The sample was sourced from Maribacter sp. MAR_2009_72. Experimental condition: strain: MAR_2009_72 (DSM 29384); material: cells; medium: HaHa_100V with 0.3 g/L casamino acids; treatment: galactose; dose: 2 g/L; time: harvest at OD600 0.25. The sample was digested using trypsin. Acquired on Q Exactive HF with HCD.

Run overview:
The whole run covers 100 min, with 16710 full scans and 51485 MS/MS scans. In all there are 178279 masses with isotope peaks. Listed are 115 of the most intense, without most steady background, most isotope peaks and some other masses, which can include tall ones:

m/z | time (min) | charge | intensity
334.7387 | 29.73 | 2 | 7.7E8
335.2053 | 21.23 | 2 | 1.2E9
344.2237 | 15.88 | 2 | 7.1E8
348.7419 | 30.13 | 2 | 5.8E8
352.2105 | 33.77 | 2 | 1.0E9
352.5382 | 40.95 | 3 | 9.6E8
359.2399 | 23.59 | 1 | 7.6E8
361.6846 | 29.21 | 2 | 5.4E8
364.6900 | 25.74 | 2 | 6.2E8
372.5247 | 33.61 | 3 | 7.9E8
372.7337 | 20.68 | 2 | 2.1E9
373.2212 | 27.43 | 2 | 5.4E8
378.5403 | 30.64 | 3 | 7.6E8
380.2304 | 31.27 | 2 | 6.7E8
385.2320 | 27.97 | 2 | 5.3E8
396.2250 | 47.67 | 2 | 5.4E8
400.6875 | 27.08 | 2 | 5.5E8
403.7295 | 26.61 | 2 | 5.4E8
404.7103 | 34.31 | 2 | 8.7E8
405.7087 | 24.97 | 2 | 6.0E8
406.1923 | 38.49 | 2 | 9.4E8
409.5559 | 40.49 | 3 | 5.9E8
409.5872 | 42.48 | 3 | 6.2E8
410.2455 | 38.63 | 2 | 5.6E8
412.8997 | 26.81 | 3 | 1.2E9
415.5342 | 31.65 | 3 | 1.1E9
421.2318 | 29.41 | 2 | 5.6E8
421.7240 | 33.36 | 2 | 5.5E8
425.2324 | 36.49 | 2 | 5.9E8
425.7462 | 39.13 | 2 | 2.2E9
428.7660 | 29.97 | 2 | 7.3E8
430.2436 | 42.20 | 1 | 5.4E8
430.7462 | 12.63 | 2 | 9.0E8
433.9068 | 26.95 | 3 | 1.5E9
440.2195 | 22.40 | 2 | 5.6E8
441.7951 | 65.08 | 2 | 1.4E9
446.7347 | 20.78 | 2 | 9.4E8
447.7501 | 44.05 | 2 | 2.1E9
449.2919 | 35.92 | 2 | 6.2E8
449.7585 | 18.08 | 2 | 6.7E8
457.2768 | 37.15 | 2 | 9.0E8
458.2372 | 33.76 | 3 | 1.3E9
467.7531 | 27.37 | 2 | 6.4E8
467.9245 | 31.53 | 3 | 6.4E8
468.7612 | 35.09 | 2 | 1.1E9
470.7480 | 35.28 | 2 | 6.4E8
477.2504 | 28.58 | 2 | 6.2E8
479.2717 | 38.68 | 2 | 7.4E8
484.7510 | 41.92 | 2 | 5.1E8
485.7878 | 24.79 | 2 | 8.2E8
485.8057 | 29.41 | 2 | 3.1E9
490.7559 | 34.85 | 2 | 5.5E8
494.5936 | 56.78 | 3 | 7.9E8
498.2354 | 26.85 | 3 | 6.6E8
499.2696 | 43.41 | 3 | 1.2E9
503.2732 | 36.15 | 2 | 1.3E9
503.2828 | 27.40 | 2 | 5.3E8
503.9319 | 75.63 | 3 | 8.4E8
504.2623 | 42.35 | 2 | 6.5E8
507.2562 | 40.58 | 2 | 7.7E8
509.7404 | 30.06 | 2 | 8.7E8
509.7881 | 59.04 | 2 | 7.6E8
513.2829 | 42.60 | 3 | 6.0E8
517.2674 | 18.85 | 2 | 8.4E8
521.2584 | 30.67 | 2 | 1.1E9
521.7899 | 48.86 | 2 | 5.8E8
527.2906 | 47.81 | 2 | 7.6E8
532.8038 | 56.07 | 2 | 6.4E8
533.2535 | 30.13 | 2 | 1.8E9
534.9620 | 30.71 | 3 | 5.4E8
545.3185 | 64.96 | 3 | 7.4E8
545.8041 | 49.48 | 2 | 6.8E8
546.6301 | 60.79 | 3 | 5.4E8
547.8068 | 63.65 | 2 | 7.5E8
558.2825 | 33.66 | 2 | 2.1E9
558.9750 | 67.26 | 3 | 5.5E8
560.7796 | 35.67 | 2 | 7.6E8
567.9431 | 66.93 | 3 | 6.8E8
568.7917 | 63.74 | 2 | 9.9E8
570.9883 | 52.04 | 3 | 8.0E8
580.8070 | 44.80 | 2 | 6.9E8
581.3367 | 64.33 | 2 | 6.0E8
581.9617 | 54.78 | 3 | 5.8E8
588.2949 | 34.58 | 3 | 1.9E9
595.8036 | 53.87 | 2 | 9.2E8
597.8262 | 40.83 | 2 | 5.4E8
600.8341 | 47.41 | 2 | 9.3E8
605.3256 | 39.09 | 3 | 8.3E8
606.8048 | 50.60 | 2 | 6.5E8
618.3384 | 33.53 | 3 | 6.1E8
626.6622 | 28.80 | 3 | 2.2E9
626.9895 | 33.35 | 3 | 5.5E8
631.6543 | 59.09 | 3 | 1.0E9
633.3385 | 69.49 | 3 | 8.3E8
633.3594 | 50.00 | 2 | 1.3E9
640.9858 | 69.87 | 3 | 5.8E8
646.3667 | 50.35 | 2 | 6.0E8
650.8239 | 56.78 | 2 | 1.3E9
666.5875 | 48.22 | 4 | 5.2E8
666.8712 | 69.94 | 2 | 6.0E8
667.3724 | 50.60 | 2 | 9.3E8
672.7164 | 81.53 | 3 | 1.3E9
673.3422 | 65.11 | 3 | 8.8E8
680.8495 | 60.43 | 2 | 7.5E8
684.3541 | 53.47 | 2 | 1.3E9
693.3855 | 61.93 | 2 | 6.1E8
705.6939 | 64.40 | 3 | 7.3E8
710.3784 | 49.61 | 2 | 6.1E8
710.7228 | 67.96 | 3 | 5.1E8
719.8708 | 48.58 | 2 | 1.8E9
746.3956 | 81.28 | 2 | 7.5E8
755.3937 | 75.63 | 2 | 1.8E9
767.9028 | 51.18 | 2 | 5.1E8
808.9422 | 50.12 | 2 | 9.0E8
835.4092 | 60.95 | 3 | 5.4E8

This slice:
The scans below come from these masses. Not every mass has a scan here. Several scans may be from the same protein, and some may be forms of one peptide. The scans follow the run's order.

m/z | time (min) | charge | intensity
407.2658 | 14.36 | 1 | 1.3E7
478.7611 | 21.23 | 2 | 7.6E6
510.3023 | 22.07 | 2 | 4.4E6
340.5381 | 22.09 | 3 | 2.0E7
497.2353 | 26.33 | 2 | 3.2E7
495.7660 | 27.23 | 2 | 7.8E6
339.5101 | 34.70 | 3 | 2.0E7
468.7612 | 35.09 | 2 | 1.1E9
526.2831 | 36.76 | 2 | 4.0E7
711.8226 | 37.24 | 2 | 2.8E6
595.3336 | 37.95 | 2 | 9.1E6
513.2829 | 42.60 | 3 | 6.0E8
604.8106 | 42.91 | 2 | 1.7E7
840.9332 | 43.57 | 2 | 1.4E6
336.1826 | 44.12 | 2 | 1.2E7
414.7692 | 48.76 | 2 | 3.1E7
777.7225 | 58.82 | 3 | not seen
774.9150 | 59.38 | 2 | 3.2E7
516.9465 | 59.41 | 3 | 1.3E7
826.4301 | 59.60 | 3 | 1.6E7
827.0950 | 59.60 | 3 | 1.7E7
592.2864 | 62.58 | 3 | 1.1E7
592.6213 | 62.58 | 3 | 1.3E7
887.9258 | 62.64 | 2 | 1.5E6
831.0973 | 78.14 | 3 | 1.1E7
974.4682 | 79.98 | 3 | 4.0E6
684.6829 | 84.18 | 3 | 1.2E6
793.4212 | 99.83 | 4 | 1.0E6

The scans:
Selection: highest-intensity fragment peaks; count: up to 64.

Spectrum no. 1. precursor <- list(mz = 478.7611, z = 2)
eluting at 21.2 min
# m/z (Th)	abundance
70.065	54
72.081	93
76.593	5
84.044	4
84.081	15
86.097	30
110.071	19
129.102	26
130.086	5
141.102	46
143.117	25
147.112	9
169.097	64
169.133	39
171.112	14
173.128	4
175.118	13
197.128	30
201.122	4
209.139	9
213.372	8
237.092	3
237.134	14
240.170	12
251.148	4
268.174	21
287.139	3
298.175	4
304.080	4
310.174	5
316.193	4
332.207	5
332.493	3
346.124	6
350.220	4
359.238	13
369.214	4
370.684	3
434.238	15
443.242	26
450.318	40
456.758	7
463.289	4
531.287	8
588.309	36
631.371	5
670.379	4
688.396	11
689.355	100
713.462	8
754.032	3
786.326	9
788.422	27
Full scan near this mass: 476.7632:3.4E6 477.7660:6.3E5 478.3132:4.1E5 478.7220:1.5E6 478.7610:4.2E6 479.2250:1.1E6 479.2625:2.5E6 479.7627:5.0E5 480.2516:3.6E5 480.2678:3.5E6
Annotation: {"689.355": "y_7+", "72.081": "Imm-V", "169.097": "b_2+", "70.065": "Imm-P", "141.102": "a_2+", "169.133": "int(PV-CO)", "588.309": "y_6+", "197.128": "int(PV)", "86.097": "Imm-L/I", "788.422": "y_8+", "443.242": "y_9++", "434.238": "y_9-H2O++", "359.238": "y_3+", "175.118": "y_1+", "240.170": "a_3+", "531.287": "y_5+", "369.214": "b_4+", "201.122": "int(VT)", "173.128": "int(VT-CO)", "298.175": "int(PVT)"}
Best match: APVTGGDAIR - almost certain, 99%

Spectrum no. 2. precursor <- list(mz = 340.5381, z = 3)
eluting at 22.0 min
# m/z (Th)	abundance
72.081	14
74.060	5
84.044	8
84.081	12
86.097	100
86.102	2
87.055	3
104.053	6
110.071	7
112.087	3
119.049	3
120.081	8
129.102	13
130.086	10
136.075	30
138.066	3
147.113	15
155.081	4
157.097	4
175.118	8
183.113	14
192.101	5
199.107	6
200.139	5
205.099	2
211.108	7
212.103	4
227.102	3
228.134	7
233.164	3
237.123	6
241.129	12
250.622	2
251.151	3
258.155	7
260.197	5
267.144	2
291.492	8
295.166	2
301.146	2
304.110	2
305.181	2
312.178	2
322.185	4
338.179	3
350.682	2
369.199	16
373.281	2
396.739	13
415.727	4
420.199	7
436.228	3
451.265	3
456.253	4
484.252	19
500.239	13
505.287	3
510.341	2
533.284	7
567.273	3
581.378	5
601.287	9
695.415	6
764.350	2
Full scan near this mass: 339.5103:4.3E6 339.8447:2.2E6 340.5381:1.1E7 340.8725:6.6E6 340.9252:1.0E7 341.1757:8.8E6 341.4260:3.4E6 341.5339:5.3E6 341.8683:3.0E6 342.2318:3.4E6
Annotation: {"86.097": "Imm-L/I", "147.113": "y_1+", "396.739": "y_7++", "129.102": "y_1-H2O+", "84.081": "Imm-K-NH3", "130.086": "y_1-NH3+", "420.199": "int(PNAH)", "533.284": "int(PNAHL)", "211.108": "b_2-NH3+", "110.071": "Imm-H", "228.134": "b_2+", "695.415": "y_6+", "74.060": "y_1++", "200.139": "a_2+", "260.197": "y_2+", "581.378": "y_5+", "322.185": "int(AHL)", "436.228": "int(NAHL)", "87.055": "Imm-N", "373.281": "y_3+", "510.341": "y_4+"}
Best match: LNPNAHLIK - almost certain, 99%
Likely co-fragmented peptide: TRPEIYTMGHR (4+, m/z 340.93): y_1+ 175.118, b_2+ 258.155, y_2+ 312.178, y_3+ 369.199, b_4+ 484.252, y_4+ 500.239, y_5+ 601.287, y_6+ 764.350

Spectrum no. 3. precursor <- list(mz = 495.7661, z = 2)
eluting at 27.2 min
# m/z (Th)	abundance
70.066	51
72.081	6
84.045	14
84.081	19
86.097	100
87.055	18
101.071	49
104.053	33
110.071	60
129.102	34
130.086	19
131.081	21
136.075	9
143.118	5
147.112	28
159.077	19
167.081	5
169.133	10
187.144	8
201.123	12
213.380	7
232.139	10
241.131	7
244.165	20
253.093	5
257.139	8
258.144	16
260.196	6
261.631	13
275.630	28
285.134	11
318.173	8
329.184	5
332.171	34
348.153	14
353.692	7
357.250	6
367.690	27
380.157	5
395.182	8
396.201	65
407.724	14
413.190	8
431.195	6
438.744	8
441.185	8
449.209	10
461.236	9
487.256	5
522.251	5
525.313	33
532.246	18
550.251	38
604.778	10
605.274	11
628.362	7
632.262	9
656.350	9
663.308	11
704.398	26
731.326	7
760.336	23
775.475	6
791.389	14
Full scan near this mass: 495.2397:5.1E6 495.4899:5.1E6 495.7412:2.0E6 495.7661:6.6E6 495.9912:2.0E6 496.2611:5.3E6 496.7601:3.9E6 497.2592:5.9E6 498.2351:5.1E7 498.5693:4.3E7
Annotation: {"86.097": "Imm-L/I", "70.066": "Imm-P", "101.071": "Imm-Q", "129.102": "y_1-H2O+", "147.112": "y_1+", "704.398": "y_6+", "131.081": "a_2+", "244.165": "y_2+", "84.081": "Imm-K-NH3", "130.086": "y_1-NH3+", "159.077": "b_2+", "407.724": "y_7-H2O++", "348.153": "int(PSY)", "84.045": "Imm-Q-NH3", "136.075": "Imm-Y", "461.236": "int(PSYL)", "357.250": "y_3+", "487.256": "parent-NH3++"}
Best match: SAQPSYLPK - more likely than not, 75%

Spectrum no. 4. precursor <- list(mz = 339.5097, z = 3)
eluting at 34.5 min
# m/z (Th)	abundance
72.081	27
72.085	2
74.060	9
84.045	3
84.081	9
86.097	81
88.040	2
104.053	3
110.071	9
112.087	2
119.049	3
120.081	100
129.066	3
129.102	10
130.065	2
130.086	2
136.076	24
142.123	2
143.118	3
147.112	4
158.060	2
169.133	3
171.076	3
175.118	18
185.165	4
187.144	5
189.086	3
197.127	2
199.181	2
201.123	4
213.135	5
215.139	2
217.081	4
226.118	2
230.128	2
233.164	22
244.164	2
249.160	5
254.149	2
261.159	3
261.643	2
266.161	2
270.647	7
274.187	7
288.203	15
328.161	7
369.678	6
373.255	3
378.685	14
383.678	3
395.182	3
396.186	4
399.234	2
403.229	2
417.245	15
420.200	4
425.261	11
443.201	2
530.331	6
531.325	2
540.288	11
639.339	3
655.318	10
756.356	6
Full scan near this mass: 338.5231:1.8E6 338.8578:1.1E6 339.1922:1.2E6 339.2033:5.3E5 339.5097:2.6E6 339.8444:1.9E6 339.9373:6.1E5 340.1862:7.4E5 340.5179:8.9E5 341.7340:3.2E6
Annotation: {"120.081": "Imm-F", "86.097": "Imm-L/I", "233.164": "a_2+", "175.118": "y_1+", "288.203": "y_2+", "378.685": "y_6++", "425.261": "y_3+", "540.288": "y_4+", "655.318": "y_5+", "74.060": "Imm-T", "110.071": "Imm-H", "270.647": "y_4++", "328.161": "y_5++", "756.356": "y_6+", "369.678": "y_6-H2O++", "187.144": "int(LT-CO)", "213.135": "y_3++", "217.081": "int(TD)", "189.086": "int(TD-CO)", "261.159": "b_2+", "215.139": "int(LT)", "197.127": "int(LT-H2O)", "261.643": "y_4-H2O++", "88.040": "Imm-D", "112.087": "Imm-R-NH3"}
Best match: FLTDDHLR - almost certain, 99%

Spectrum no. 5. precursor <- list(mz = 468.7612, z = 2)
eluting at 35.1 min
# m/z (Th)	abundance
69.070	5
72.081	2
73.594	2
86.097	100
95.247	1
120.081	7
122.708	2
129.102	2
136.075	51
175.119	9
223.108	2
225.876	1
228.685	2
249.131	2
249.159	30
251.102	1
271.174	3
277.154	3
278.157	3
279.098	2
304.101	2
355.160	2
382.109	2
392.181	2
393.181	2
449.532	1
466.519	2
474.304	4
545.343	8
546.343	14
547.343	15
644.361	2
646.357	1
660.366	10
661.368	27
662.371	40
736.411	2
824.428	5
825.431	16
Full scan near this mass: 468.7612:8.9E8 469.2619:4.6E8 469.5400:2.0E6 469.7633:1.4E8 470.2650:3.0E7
Annotation: {"86.097": "Imm-L/I", "136.075": "Imm-Y", "249.159": "a_2+", "660.366": "y_6+", "175.119": "y_1+", "545.343": "y_5+", "474.304": "y_4+", "277.154": "b_2+", "271.174": "y_2-NH3+", "392.181": "b_3+", "279.098": "int(YD)", "72.081": "Imm-V", "251.102": "int(YD-CO)"}
Best match: IYDASVIR - about even, 50%

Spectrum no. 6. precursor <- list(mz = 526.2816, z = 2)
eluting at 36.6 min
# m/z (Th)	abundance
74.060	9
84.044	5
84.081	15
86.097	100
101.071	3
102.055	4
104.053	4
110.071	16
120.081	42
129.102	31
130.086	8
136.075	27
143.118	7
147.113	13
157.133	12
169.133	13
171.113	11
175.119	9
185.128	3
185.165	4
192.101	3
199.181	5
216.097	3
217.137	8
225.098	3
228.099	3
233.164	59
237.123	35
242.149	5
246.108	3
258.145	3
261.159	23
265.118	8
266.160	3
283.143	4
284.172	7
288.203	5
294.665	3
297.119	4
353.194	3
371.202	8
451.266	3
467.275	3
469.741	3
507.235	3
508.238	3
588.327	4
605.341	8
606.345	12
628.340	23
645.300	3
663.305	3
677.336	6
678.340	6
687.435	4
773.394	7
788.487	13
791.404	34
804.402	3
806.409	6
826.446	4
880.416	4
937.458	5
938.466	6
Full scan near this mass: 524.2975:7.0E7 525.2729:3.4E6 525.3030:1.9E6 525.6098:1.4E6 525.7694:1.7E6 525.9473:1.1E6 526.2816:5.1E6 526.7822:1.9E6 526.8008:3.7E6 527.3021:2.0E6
Annotation: none made
Best match: no reliable match

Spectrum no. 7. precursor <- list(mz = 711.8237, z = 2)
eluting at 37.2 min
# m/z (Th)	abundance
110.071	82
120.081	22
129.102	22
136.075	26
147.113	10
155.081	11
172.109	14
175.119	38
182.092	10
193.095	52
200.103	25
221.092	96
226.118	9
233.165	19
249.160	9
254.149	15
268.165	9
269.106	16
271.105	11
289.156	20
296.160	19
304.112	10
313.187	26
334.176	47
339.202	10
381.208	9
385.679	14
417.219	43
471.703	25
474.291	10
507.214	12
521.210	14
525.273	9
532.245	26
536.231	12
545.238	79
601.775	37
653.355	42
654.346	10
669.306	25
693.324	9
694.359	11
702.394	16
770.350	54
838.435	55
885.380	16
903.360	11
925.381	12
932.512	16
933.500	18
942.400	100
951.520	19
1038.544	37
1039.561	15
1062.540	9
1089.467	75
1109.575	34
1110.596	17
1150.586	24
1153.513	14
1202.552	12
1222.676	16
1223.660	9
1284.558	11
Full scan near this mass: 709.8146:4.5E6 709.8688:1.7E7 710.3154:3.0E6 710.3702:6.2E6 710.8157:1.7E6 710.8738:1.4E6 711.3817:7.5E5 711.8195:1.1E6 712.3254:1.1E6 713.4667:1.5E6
Annotation: {"942.400": "y_8+", "221.092": "b_2+", "110.071": "Imm-H", "545.238": "y_9++", "1089.467": "y_9+", "770.350": "y_6+", "193.095": "a_2+", "334.176": "b_3+", "417.219": "y_3+", "175.119": "y_1+", "601.775": "y_10++", "532.245": "y_4+", "136.075": "Imm-Y", "471.703": "y_8++", "669.306": "y_5+", "120.081": "Imm-F", "885.380": "y_7+", "385.679": "y_6++", "1202.552": "y_10+", "536.231": "y_9-H2O++", "925.381": "y_8-NH3+"}
Best match: GYLFGDTHDQNR - almost certain, 99%

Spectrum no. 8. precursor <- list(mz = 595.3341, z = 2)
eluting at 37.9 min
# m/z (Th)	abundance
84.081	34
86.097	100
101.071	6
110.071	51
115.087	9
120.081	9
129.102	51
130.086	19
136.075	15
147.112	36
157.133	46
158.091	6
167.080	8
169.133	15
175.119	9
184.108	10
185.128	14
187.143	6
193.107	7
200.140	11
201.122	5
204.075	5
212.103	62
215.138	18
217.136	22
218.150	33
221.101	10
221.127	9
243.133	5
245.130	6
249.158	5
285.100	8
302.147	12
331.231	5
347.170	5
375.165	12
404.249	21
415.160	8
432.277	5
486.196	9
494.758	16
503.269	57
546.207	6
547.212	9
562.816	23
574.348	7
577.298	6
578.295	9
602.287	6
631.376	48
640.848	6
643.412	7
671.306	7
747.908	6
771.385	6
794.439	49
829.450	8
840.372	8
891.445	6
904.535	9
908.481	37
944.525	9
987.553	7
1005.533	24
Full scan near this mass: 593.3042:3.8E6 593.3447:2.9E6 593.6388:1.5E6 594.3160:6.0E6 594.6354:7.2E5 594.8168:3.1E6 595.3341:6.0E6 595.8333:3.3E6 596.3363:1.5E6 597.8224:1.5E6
Annotation: {"86.097": "Imm-L/I", "212.103": "int(PN)", "503.269": "y_10++", "129.102": "y_1-H2O+", "794.439": "y_8+", "631.376": "y_7+", "157.133": "a_2+", "908.481": "y_9+", "147.112": "y_1+", "84.081": "Imm-K-NH3", "218.150": "y_2+", "1005.533": "y_10+", "404.249": "y_4+", "130.086": "y_1-NH3+", "494.758": "y_10-NH3++", "136.075": "Imm-Y", "185.128": "b_2+", "375.165": "int(PNY)", "200.140": "y_2-H2O+", "184.108": "int(PN-CO)", "201.122": "y_2-NH3+"}
Best match: ALPNYGAVSVAK - almost certain, 99%

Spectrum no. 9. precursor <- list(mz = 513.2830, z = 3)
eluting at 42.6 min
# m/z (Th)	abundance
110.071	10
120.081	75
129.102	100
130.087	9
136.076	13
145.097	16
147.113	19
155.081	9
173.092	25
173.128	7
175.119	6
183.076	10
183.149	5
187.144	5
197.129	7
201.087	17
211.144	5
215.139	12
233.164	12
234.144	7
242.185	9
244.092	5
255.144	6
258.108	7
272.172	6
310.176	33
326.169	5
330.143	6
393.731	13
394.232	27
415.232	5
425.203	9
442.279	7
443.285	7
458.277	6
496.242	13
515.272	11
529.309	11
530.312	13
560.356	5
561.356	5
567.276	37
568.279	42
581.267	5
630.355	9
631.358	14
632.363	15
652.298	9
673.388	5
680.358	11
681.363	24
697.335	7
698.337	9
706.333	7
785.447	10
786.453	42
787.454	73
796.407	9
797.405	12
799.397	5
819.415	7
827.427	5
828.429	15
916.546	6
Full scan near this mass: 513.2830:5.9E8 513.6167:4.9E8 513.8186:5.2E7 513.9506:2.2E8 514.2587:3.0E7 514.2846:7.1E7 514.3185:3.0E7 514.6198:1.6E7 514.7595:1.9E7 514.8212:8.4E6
Annotation: none made
Best match: no confident match

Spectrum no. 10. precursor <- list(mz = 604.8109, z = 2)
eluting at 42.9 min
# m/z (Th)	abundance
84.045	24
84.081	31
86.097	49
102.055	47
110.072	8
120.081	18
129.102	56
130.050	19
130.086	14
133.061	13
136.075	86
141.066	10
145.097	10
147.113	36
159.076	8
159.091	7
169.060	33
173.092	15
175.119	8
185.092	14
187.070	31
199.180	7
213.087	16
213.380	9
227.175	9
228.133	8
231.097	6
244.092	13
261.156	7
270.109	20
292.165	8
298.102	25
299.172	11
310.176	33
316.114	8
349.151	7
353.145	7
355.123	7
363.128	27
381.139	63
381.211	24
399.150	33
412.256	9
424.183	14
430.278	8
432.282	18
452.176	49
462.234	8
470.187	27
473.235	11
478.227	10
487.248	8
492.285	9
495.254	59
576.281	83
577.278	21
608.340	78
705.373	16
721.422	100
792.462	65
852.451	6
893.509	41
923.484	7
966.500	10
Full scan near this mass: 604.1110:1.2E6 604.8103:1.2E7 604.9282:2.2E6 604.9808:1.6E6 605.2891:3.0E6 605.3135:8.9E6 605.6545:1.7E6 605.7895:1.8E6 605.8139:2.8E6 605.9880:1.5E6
Annotation: {"721.422": "y_6+", "136.075": "Imm-Y", "608.340": "y_5+", "792.462": "y_7+", "495.254": "y_4+", "129.102": "y_1-H2O+", "86.097": "Imm-L/I", "102.055": "a_1+", "893.509": "y_8+", "147.113": "y_1+", "310.176": "y_2+", "169.060": "b_2-H2O+", "399.150": "b_4-H2O+", "187.070": "b_2+", "84.081": "Imm-K-NH3", "470.187": "b_5-H2O+", "298.102": "b_3-H2O+", "381.211": "y_3+", "84.045": "Imm-E-H2O", "213.087": "int(ET-H2O)", "173.092": "int(TA)", "130.086": "y_1-NH3+", "299.172": "int(INA)", "478.227": "y_4-NH3+", "145.097": "int(TA-CO)", "412.256": "int(ALIN)", "227.175": "int(LI)", "159.076": "a_2+", "292.165": "y_2-H2O+", "316.114": "b_3+", "228.133": "int(IN)", "462.234": "int(INAY)", "349.151": "int(NAY)", "199.180": "int(LI-CO)", "231.097": "int(ET)"}
Best match: EGETALINAYK - almost certain, 99%

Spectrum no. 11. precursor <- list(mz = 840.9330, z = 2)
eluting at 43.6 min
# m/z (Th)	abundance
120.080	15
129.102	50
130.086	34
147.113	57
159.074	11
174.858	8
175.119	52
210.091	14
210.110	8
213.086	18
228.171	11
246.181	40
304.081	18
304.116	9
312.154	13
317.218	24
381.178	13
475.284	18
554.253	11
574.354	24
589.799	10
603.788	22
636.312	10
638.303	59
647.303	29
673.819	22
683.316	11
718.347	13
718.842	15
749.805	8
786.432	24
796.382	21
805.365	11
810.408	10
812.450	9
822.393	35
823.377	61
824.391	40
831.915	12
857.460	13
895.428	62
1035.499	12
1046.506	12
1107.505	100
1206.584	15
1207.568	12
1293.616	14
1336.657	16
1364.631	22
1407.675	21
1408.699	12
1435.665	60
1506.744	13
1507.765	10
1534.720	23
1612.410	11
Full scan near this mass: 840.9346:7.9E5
Annotation: {"1107.505": "b_9+", "895.428": "b_7+", "1435.665": "b_13+", "638.303": "b_11-H2O++", "147.113": "y_1+", "129.102": "y_1-H2O+", "246.181": "y_2+", "824.391": "b_6+", "130.086": "y_1-NH3+", "647.303": "b_11++", "786.432": "y_8+", "317.218": "y_3+", "574.354": "y_6+", "673.819": "b_12-H2O++", "1364.631": "b_12+", "603.788": "b_10++", "1407.675": "a_13+", "213.086": "int(PD)", "475.284": "y_5+", "120.080": "Imm-F", "718.842": "b_13++ 13C", "1206.584": "b_10+", "1293.616": "b_11+", "312.154": "int(PDV)", "718.347": "b_13++", "857.460": "y_9+", "831.915": "parent-H2O++", "228.171": "y_2-H2O+", "554.253": "b_9++", "159.074": "int(SA)"}
Best match: IFRDYEAPDVSAAVK - almost certain, 99%

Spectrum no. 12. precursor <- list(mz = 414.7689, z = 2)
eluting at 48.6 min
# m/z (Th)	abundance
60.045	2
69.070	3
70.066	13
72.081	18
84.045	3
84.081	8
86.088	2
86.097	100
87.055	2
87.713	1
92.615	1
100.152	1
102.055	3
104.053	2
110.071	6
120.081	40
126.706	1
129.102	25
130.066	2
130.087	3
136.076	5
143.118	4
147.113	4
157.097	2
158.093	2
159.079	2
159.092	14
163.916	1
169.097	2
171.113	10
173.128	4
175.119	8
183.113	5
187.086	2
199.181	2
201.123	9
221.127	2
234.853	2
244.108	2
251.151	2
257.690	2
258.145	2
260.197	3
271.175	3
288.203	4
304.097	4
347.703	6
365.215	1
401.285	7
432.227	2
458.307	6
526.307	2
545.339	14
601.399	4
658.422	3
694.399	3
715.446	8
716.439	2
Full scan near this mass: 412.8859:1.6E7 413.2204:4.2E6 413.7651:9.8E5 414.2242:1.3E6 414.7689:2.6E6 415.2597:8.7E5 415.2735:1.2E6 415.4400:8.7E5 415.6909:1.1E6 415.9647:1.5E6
Annotation: {"86.097": "Imm-L/I", "545.339": "y_5+", "171.113": "b_2+", "201.123": "int(LS)", "715.446": "y_7+", "175.119": "y_1+", "401.285": "y_3+", "458.307": "y_4+", "183.113": "int(LS-H2O)", "288.203": "y_2+", "143.118": "a_2+", "173.128": "int(LS-CO)", "658.422": "y_6+", "271.175": "y_2-NH3+", "258.145": "int(GLS)", "158.093": "y_1-NH3+", "60.045": "Imm-S"}
Best match: IGLSGLIR - almost certain, 99%

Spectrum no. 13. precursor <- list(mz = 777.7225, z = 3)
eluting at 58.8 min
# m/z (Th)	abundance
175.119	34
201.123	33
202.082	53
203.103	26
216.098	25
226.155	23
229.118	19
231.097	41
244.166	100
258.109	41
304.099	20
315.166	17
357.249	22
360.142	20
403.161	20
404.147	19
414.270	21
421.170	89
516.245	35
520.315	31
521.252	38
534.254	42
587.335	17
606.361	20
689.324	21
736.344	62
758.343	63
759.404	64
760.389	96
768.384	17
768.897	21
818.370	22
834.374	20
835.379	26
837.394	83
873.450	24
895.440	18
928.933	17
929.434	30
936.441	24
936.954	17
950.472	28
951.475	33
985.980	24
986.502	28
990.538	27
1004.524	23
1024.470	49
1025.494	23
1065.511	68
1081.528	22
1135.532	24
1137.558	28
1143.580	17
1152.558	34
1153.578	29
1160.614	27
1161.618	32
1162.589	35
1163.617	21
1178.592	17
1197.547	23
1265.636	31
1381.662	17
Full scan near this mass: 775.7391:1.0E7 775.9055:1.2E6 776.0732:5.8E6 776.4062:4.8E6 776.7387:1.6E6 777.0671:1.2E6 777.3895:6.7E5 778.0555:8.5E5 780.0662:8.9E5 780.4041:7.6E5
Annotation: {"837.394": "y_8+", "1065.511": "y_10+", "736.344": "y_7+", "202.082": "b_2+", "521.252": "y_5+", "1152.558": "b_11+", "951.475": "y_9+ 13C", "1265.636": "b_12+", "950.472": "y_9+", "936.441": "b_9-NH3+", "1135.532": "b_11-NH3+", "1081.528": "b_10+", "1178.592": "y_11+", "315.166": "b_3+"}
Best match: SNLSVDHLSQALDLTSQGDTTK at M+1 - highly likely, 90%

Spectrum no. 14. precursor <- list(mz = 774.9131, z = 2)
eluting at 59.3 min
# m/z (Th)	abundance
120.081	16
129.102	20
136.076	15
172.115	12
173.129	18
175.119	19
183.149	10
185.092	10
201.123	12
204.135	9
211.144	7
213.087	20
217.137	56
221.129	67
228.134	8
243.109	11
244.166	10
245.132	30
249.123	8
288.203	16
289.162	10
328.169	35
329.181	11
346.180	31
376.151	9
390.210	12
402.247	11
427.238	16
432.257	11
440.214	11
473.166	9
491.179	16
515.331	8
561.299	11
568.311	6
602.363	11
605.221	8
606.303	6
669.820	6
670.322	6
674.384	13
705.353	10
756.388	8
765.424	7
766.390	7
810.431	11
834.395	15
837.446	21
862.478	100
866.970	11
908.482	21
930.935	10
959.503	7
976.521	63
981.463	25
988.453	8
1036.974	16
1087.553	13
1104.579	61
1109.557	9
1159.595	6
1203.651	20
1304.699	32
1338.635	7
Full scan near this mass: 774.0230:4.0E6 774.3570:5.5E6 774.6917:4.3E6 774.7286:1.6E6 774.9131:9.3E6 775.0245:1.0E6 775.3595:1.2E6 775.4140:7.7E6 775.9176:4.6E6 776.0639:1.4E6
Annotation: {"862.478": "y_7+", "976.521": "y_8+", "1104.579": "y_9+", "217.137": "a_2+", "328.169": "b_3-H2O+", "1304.699": "y_11+", "346.180": "b_3+", "245.132": "b_2+", "1203.651": "y_10+", "175.119": "y_1+", "173.129": "int(TV-CO)", "427.238": "b_4-H2O+", "136.076": "Imm-Y", "1087.553": "y_9-NH3+", "201.123": "int(TV)", "329.181": "int(TVQ)", "402.247": "y_3+", "602.363": "y_5+", "243.109": "int(QN)", "289.162": "y_2+", "228.134": "int(VQ)", "515.331": "y_4+", "765.424": "y_6+", "959.503": "y_8-NH3+", "670.322": "b_6-NH3+"}
Best match: MITVQNPYSLLNR - almost certain, 99%
Likely co-fragmented peptide: TFPDYNDMADNKAYLESVAR (3+, m/z 774.02): b_2+ 249.123, y_4+ 432.257, y_5+ 561.299, y_6+ 674.384, y_7+ 837.446, y_8+ 908.482

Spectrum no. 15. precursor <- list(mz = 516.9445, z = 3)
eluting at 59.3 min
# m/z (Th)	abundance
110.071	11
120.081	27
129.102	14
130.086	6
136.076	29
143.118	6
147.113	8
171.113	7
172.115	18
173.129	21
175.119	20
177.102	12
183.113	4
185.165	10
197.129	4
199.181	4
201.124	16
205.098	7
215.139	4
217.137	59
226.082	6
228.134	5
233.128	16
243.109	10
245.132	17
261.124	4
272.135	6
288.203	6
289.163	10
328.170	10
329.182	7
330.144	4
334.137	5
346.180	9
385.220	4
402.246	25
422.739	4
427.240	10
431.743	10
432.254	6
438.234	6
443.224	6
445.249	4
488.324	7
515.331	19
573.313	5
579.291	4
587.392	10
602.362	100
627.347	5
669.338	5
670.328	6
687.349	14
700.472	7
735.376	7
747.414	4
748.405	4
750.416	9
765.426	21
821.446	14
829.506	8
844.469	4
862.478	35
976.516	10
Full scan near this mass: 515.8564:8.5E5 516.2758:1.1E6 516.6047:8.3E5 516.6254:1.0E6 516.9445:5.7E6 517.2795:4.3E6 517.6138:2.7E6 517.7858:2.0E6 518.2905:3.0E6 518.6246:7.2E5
The same neutral mass as scan 14, at another charge and at about the same time. The peaks in common include that scan's y_1+, y_2+, y_3+, y_4+, y_5+, y_6+, y_7+ and y_8+.
Annotation: {"602.362": "y_5+", "217.137": "a_2+", "862.478": "y_7+", "136.076": "Imm-Y", "402.246": "y_3+", "173.129": "int(TV-CO)", "765.426": "y_6+", "175.119": "y_1+", "515.331": "y_4+", "245.132": "b_2+", "201.124": "int(TV)", "233.128": "int(PY-CO)", "687.349": "b_6+", "427.240": "b_4-H2O+", "243.109": "int(QN)", "431.743": "y_7++", "328.170": "b_3-H2O+", "289.163": "y_2+", "976.516": "y_8+", "346.180": "b_3+", "329.182": "int(TVQ)", "670.328": "b_6-NH3+", "272.135": "y_2-NH3+", "443.224": "int(TVQN)", "228.134": "int(VQ)", "669.338": "b_6-H2O+", "573.313": "b_5+", "385.220": "y_3-NH3+", "445.249": "b_4+", "844.469": "y_7-H2O+", "215.139": "int(IT)", "183.113": "int(TV-H2O)", "422.739": "y_7-H2O++", "197.129": "int(IT-H2O)", "747.414": "y_6-H2O+", "261.124": "int(PY)", "748.405": "y_6-NH3+"}
Best match: MITVQNPYSLLNR - almost certain, 99%

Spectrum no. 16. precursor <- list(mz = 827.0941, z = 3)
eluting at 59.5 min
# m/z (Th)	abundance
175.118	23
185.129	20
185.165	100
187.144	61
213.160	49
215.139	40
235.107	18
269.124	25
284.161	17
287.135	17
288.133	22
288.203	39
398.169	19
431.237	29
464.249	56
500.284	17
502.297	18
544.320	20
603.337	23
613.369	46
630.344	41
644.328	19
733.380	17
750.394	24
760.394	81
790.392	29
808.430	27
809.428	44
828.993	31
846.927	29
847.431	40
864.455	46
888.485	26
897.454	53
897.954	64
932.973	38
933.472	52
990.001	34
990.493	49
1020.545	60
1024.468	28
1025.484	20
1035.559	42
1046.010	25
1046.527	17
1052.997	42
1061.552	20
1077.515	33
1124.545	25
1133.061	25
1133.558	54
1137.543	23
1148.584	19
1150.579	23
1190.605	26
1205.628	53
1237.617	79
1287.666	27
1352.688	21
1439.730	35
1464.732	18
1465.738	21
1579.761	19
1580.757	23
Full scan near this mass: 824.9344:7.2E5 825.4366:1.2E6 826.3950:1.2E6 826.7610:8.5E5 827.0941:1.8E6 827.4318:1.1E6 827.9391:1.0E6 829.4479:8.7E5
Annotation: {"185.165": "a_2+", "760.394": "y_7+", "1237.617": "y_11+", "897.954": "y_16++ 13C", "1133.558": "y_10-NH3+", "897.454": "y_16++", "933.472": "y_17++ 13C", "213.160": "b_2+", "1035.559": "y_9+", "847.431": "y_15++ 13C", "932.973": "y_17++", "990.001": "y_18++", "846.927": "y_15++", "790.392": "y_14++", "431.237": "y_4+", "888.485": "y_8+", "269.124": "int(GTQ-H2O)", "1133.061": "y_21++", "1124.545": "y_21-NH3++", "1580.757": "y_14+ 13C", "175.118": "y_1+", "1150.579": "y_10+", "1465.738": "y_13+ 13C", "544.320": "y_5+", "1579.761": "y_14+", "1464.732": "y_13+", "287.135": "int(GTQ)"}
Best match: VLGTQNATLDNISDFKSEIANAR at M+2 - highly likely, 90% or VLGTQN(deam)ATLDNISDFKSEIANAR at M+1 - less likely, 5%
The 1 Da shift has two readings: isotope or deamidation.

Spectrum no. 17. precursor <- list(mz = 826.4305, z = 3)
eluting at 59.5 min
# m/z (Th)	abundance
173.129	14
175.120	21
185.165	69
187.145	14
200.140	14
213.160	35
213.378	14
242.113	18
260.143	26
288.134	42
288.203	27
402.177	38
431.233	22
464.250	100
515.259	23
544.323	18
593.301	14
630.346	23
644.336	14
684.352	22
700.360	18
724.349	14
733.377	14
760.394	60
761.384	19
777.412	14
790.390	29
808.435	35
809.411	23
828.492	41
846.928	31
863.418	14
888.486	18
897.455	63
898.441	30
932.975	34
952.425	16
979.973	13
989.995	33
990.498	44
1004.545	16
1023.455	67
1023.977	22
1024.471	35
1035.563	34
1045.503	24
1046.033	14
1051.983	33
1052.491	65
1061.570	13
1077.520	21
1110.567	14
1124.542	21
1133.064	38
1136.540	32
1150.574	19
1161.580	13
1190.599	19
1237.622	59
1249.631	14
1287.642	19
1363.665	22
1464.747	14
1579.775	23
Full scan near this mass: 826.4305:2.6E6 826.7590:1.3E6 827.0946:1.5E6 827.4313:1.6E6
Annotation: {"185.165": "a_2+", "897.455": "y_16++", "760.394": "y_7+", "1237.622": "y_11+", "990.498": "y_18++ 13C", "1133.064": "y_21++", "213.160": "b_2+", "1035.563": "y_9+", "932.975": "y_17++", "989.995": "y_18++", "846.928": "y_15++", "790.390": "y_14++", "1045.503": "y_19-NH3++", "1579.775": "y_14+", "431.233": "y_4+", "1124.542": "y_21-NH3++", "175.120": "y_1+", "1150.574": "y_10+", "888.486": "y_8+", "544.323": "y_5+", "1464.747": "y_13+", "724.349": "y_13-NH3++"}
Best match: VLGTQNATLDNISDFKSEIANAR - highly likely, 90%

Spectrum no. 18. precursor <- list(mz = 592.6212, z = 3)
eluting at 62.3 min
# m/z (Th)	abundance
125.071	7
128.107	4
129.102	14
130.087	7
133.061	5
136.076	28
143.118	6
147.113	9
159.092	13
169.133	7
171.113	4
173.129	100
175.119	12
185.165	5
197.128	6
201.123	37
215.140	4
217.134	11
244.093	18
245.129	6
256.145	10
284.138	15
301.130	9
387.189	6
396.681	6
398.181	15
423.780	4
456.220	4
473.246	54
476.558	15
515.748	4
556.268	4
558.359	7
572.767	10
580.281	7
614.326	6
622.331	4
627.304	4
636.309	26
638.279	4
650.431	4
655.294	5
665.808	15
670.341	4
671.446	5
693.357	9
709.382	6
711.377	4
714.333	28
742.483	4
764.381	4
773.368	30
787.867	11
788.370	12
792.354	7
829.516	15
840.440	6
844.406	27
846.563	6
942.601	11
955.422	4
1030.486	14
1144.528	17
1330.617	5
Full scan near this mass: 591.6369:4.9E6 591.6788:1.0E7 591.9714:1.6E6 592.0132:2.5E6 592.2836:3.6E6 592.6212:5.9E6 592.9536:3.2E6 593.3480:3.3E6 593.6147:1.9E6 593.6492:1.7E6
Annotation: {"173.129": "a_2+", "473.246": "y_4+", "201.123": "b_2+", "773.368": "y_6+", "714.333": "y_11++", "136.076": "Imm-Y", "844.406": "y_7+", "636.309": "y_5+", "1144.528": "y_9+", "398.181": "int(PWN)", "284.138": "int(PW)", "665.808": "y_10++", "476.558": "y_11+++", "1030.486": "y_8+", "159.092": "Imm-W", "175.119": "y_1+", "788.370": "y_12++ 13C", "217.134": "int(FP-CO)", "787.867": "y_12++", "256.145": "int(PW-CO)", "572.767": "y_9++", "301.130": "int(WN)", "792.354": "b_13-NH3++", "245.129": "int(FP)", "387.189": "y_6++", "1330.617": "y_10+", "655.294": "int(PWNWA)", "515.748": "y_8++", "456.220": "y_4-NH3+"}
Best match: SIFPWNWAHYPSNR at M+1 - almost certain, 99%

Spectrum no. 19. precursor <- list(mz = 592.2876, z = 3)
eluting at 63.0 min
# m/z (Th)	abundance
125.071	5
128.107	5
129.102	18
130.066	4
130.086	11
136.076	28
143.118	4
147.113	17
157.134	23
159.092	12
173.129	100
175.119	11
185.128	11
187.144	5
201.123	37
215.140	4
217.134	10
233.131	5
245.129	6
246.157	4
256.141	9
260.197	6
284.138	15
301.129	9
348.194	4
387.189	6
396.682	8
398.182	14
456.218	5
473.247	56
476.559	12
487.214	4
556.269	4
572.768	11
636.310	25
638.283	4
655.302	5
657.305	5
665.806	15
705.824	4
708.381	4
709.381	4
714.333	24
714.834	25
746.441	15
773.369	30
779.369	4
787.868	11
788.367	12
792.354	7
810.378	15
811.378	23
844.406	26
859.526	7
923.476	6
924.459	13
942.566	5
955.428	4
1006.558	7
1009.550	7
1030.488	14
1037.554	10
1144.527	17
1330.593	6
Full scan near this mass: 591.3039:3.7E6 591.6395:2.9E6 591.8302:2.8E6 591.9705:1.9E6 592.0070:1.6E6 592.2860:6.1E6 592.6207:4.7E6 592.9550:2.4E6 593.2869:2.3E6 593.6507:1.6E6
Annotation: {"173.129": "a_2+", "473.247": "y_4+", "201.123": "b_2+", "773.369": "y_6+", "136.076": "Imm-Y", "844.406": "y_7+", "636.310": "y_5+", "714.834": "y_11++ 13C", "714.333": "y_11++", "1144.527": "y_9+", "665.806": "y_10++", "284.138": "int(PW)", "398.182": "int(PWN)", "1030.488": "y_8+", "159.092": "Imm-W", "788.367": "y_12++ 13C", "476.559": "y_11+++", "572.768": "y_9++", "787.868": "y_12++", "175.119": "y_1+", "217.134": "int(FP-CO)", "301.129": "int(WN)", "792.354": "b_13-NH3++", "387.189": "y_6++", "245.129": "int(FP)", "456.218": "y_4-NH3+", "655.302": "int(PWNWA)", "705.824": "y_11-NH3++", "348.194": "b_3+"}
Best match: SIFPWNWAHYPSNR - almost certain, 99%

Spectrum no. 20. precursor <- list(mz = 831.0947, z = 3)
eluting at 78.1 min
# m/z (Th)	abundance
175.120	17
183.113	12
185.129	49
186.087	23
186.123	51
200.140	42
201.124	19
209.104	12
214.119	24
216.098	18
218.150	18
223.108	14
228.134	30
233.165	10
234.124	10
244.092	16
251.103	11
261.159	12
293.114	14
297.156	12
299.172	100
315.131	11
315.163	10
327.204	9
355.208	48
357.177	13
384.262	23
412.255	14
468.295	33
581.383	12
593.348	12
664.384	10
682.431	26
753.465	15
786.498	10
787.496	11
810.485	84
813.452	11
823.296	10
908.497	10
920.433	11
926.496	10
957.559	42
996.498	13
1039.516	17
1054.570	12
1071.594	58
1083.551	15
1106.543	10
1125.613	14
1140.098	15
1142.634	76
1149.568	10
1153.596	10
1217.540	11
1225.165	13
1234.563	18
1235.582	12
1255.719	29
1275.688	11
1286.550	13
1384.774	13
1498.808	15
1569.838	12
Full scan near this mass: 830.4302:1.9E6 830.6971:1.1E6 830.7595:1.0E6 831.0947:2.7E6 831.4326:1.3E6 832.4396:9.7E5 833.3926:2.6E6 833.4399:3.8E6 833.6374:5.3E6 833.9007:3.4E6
Annotation: none made
Best match: not identified

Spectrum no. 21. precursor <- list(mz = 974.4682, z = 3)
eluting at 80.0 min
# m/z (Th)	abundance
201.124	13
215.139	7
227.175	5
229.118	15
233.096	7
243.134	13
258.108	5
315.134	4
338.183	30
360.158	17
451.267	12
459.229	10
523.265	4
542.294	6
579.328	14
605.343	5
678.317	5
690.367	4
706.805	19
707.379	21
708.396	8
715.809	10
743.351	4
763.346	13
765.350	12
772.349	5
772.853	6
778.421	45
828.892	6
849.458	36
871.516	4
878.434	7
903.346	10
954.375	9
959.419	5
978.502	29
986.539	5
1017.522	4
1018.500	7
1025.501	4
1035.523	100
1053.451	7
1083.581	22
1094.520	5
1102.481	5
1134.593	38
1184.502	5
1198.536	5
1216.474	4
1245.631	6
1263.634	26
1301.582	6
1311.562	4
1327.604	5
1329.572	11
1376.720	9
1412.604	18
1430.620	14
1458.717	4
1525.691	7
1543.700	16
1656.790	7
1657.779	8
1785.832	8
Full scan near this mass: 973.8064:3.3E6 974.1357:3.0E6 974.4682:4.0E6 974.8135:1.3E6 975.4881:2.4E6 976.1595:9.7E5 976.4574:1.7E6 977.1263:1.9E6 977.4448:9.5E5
Annotation: none made
Best match: unassigned

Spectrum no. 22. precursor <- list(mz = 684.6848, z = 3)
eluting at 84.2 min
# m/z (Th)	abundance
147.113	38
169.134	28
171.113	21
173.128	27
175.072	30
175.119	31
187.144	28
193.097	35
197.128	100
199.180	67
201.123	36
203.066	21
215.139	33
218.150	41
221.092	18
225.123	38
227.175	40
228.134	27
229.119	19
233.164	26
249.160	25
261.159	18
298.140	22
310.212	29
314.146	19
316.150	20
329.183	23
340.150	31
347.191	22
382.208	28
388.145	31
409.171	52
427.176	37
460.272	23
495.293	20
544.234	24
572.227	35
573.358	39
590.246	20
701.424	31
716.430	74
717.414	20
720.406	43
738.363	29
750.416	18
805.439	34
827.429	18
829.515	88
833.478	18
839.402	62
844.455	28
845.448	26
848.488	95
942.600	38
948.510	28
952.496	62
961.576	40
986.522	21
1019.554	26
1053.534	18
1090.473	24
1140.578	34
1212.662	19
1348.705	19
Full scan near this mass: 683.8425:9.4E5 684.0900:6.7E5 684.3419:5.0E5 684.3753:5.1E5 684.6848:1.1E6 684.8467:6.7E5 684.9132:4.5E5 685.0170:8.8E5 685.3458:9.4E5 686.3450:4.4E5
Annotation: none made
Best match: no confident match

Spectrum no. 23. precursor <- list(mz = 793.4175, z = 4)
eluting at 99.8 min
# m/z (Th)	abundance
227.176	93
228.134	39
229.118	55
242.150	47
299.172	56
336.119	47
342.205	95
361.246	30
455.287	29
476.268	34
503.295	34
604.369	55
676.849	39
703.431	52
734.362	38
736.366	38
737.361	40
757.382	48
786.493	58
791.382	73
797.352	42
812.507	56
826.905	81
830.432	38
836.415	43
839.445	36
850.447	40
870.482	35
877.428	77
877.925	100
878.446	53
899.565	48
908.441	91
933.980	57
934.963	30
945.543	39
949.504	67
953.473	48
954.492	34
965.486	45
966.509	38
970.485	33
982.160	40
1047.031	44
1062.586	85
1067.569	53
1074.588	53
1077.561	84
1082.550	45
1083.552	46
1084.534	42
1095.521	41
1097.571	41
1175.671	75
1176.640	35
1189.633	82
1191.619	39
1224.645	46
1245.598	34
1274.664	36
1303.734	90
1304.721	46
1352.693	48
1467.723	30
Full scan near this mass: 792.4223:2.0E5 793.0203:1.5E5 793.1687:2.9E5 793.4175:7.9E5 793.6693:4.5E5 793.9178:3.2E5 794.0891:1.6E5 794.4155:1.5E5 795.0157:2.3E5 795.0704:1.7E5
Annotation: {"877.925": "y_15++ 13C", "342.205": "b_3+", "227.176": "b_2+", "1303.734": "b_11+", "1062.586": "b_9+", "1189.633": "y_10+", "826.905": "y_14++", "877.428": "y_15++", "1175.671": "b_10+", "791.382": "y_13++", "933.980": "y_16++", "604.369": "y_5+", "1074.588": "y_9+", "703.431": "y_6+", "1352.693": "y_11+", "676.849": "y_11++", "734.362": "y_12++", "1274.664": "b_22-H2O++", "476.268": "y_4+", "1467.723": "y_12+", "361.246": "y_3+", "455.287": "b_4+"}
Best match: LIDILLHEDLQLTANDYDEEIVKDTIK at M+1 - more likely than not, 80% or LIDILLHEDLQ(deam)LTANDYDEEIVKDTIK - less likely, 20%
The 1 Da shift has two readings: isotope or deamidation.

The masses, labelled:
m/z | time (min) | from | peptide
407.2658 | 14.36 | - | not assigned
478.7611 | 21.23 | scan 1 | APVTGGDAIR
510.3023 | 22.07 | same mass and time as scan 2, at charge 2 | LNPNAHLIK
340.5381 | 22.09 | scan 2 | LNPNAHLIK
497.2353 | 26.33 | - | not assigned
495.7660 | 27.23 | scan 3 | SAQPSYLPK (uncertain)
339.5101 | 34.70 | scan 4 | FLTDDHLR
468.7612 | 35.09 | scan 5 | IYDASVIR (uncertain)
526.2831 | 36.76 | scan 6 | not assigned
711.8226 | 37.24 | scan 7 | GYLFGDTHDQNR
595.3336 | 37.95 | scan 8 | ALPNYGAVSVAK
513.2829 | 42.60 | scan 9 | not assigned
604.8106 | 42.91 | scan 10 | EGETALINAYK
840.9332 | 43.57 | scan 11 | IFRDYEAPDVSAAVK
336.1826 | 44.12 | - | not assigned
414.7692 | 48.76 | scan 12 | IGLSGLIR
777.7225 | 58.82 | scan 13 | SNLSVDHLSQALDLTSQGDTTK at M+1
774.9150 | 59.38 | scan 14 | MITVQNPYSLLNR
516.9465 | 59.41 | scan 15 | MITVQNPYSLLNR
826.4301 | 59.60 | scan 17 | VLGTQNATLDNISDFKSEIANAR
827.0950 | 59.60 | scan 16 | VLGTQNATLDNISDFKSEIANAR at M+2
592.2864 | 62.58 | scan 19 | SIFPWNWAHYPSNR
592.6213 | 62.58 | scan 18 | SIFPWNWAHYPSNR at M+1
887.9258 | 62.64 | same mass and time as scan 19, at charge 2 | SIFPWNWAHYPSNR
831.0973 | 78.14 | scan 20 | not assigned
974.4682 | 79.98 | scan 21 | not assigned
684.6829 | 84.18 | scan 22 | not assigned
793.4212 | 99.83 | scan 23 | LIDILLHEDLQLTANDYDEEIVKDTIK at M+1 (uncertain)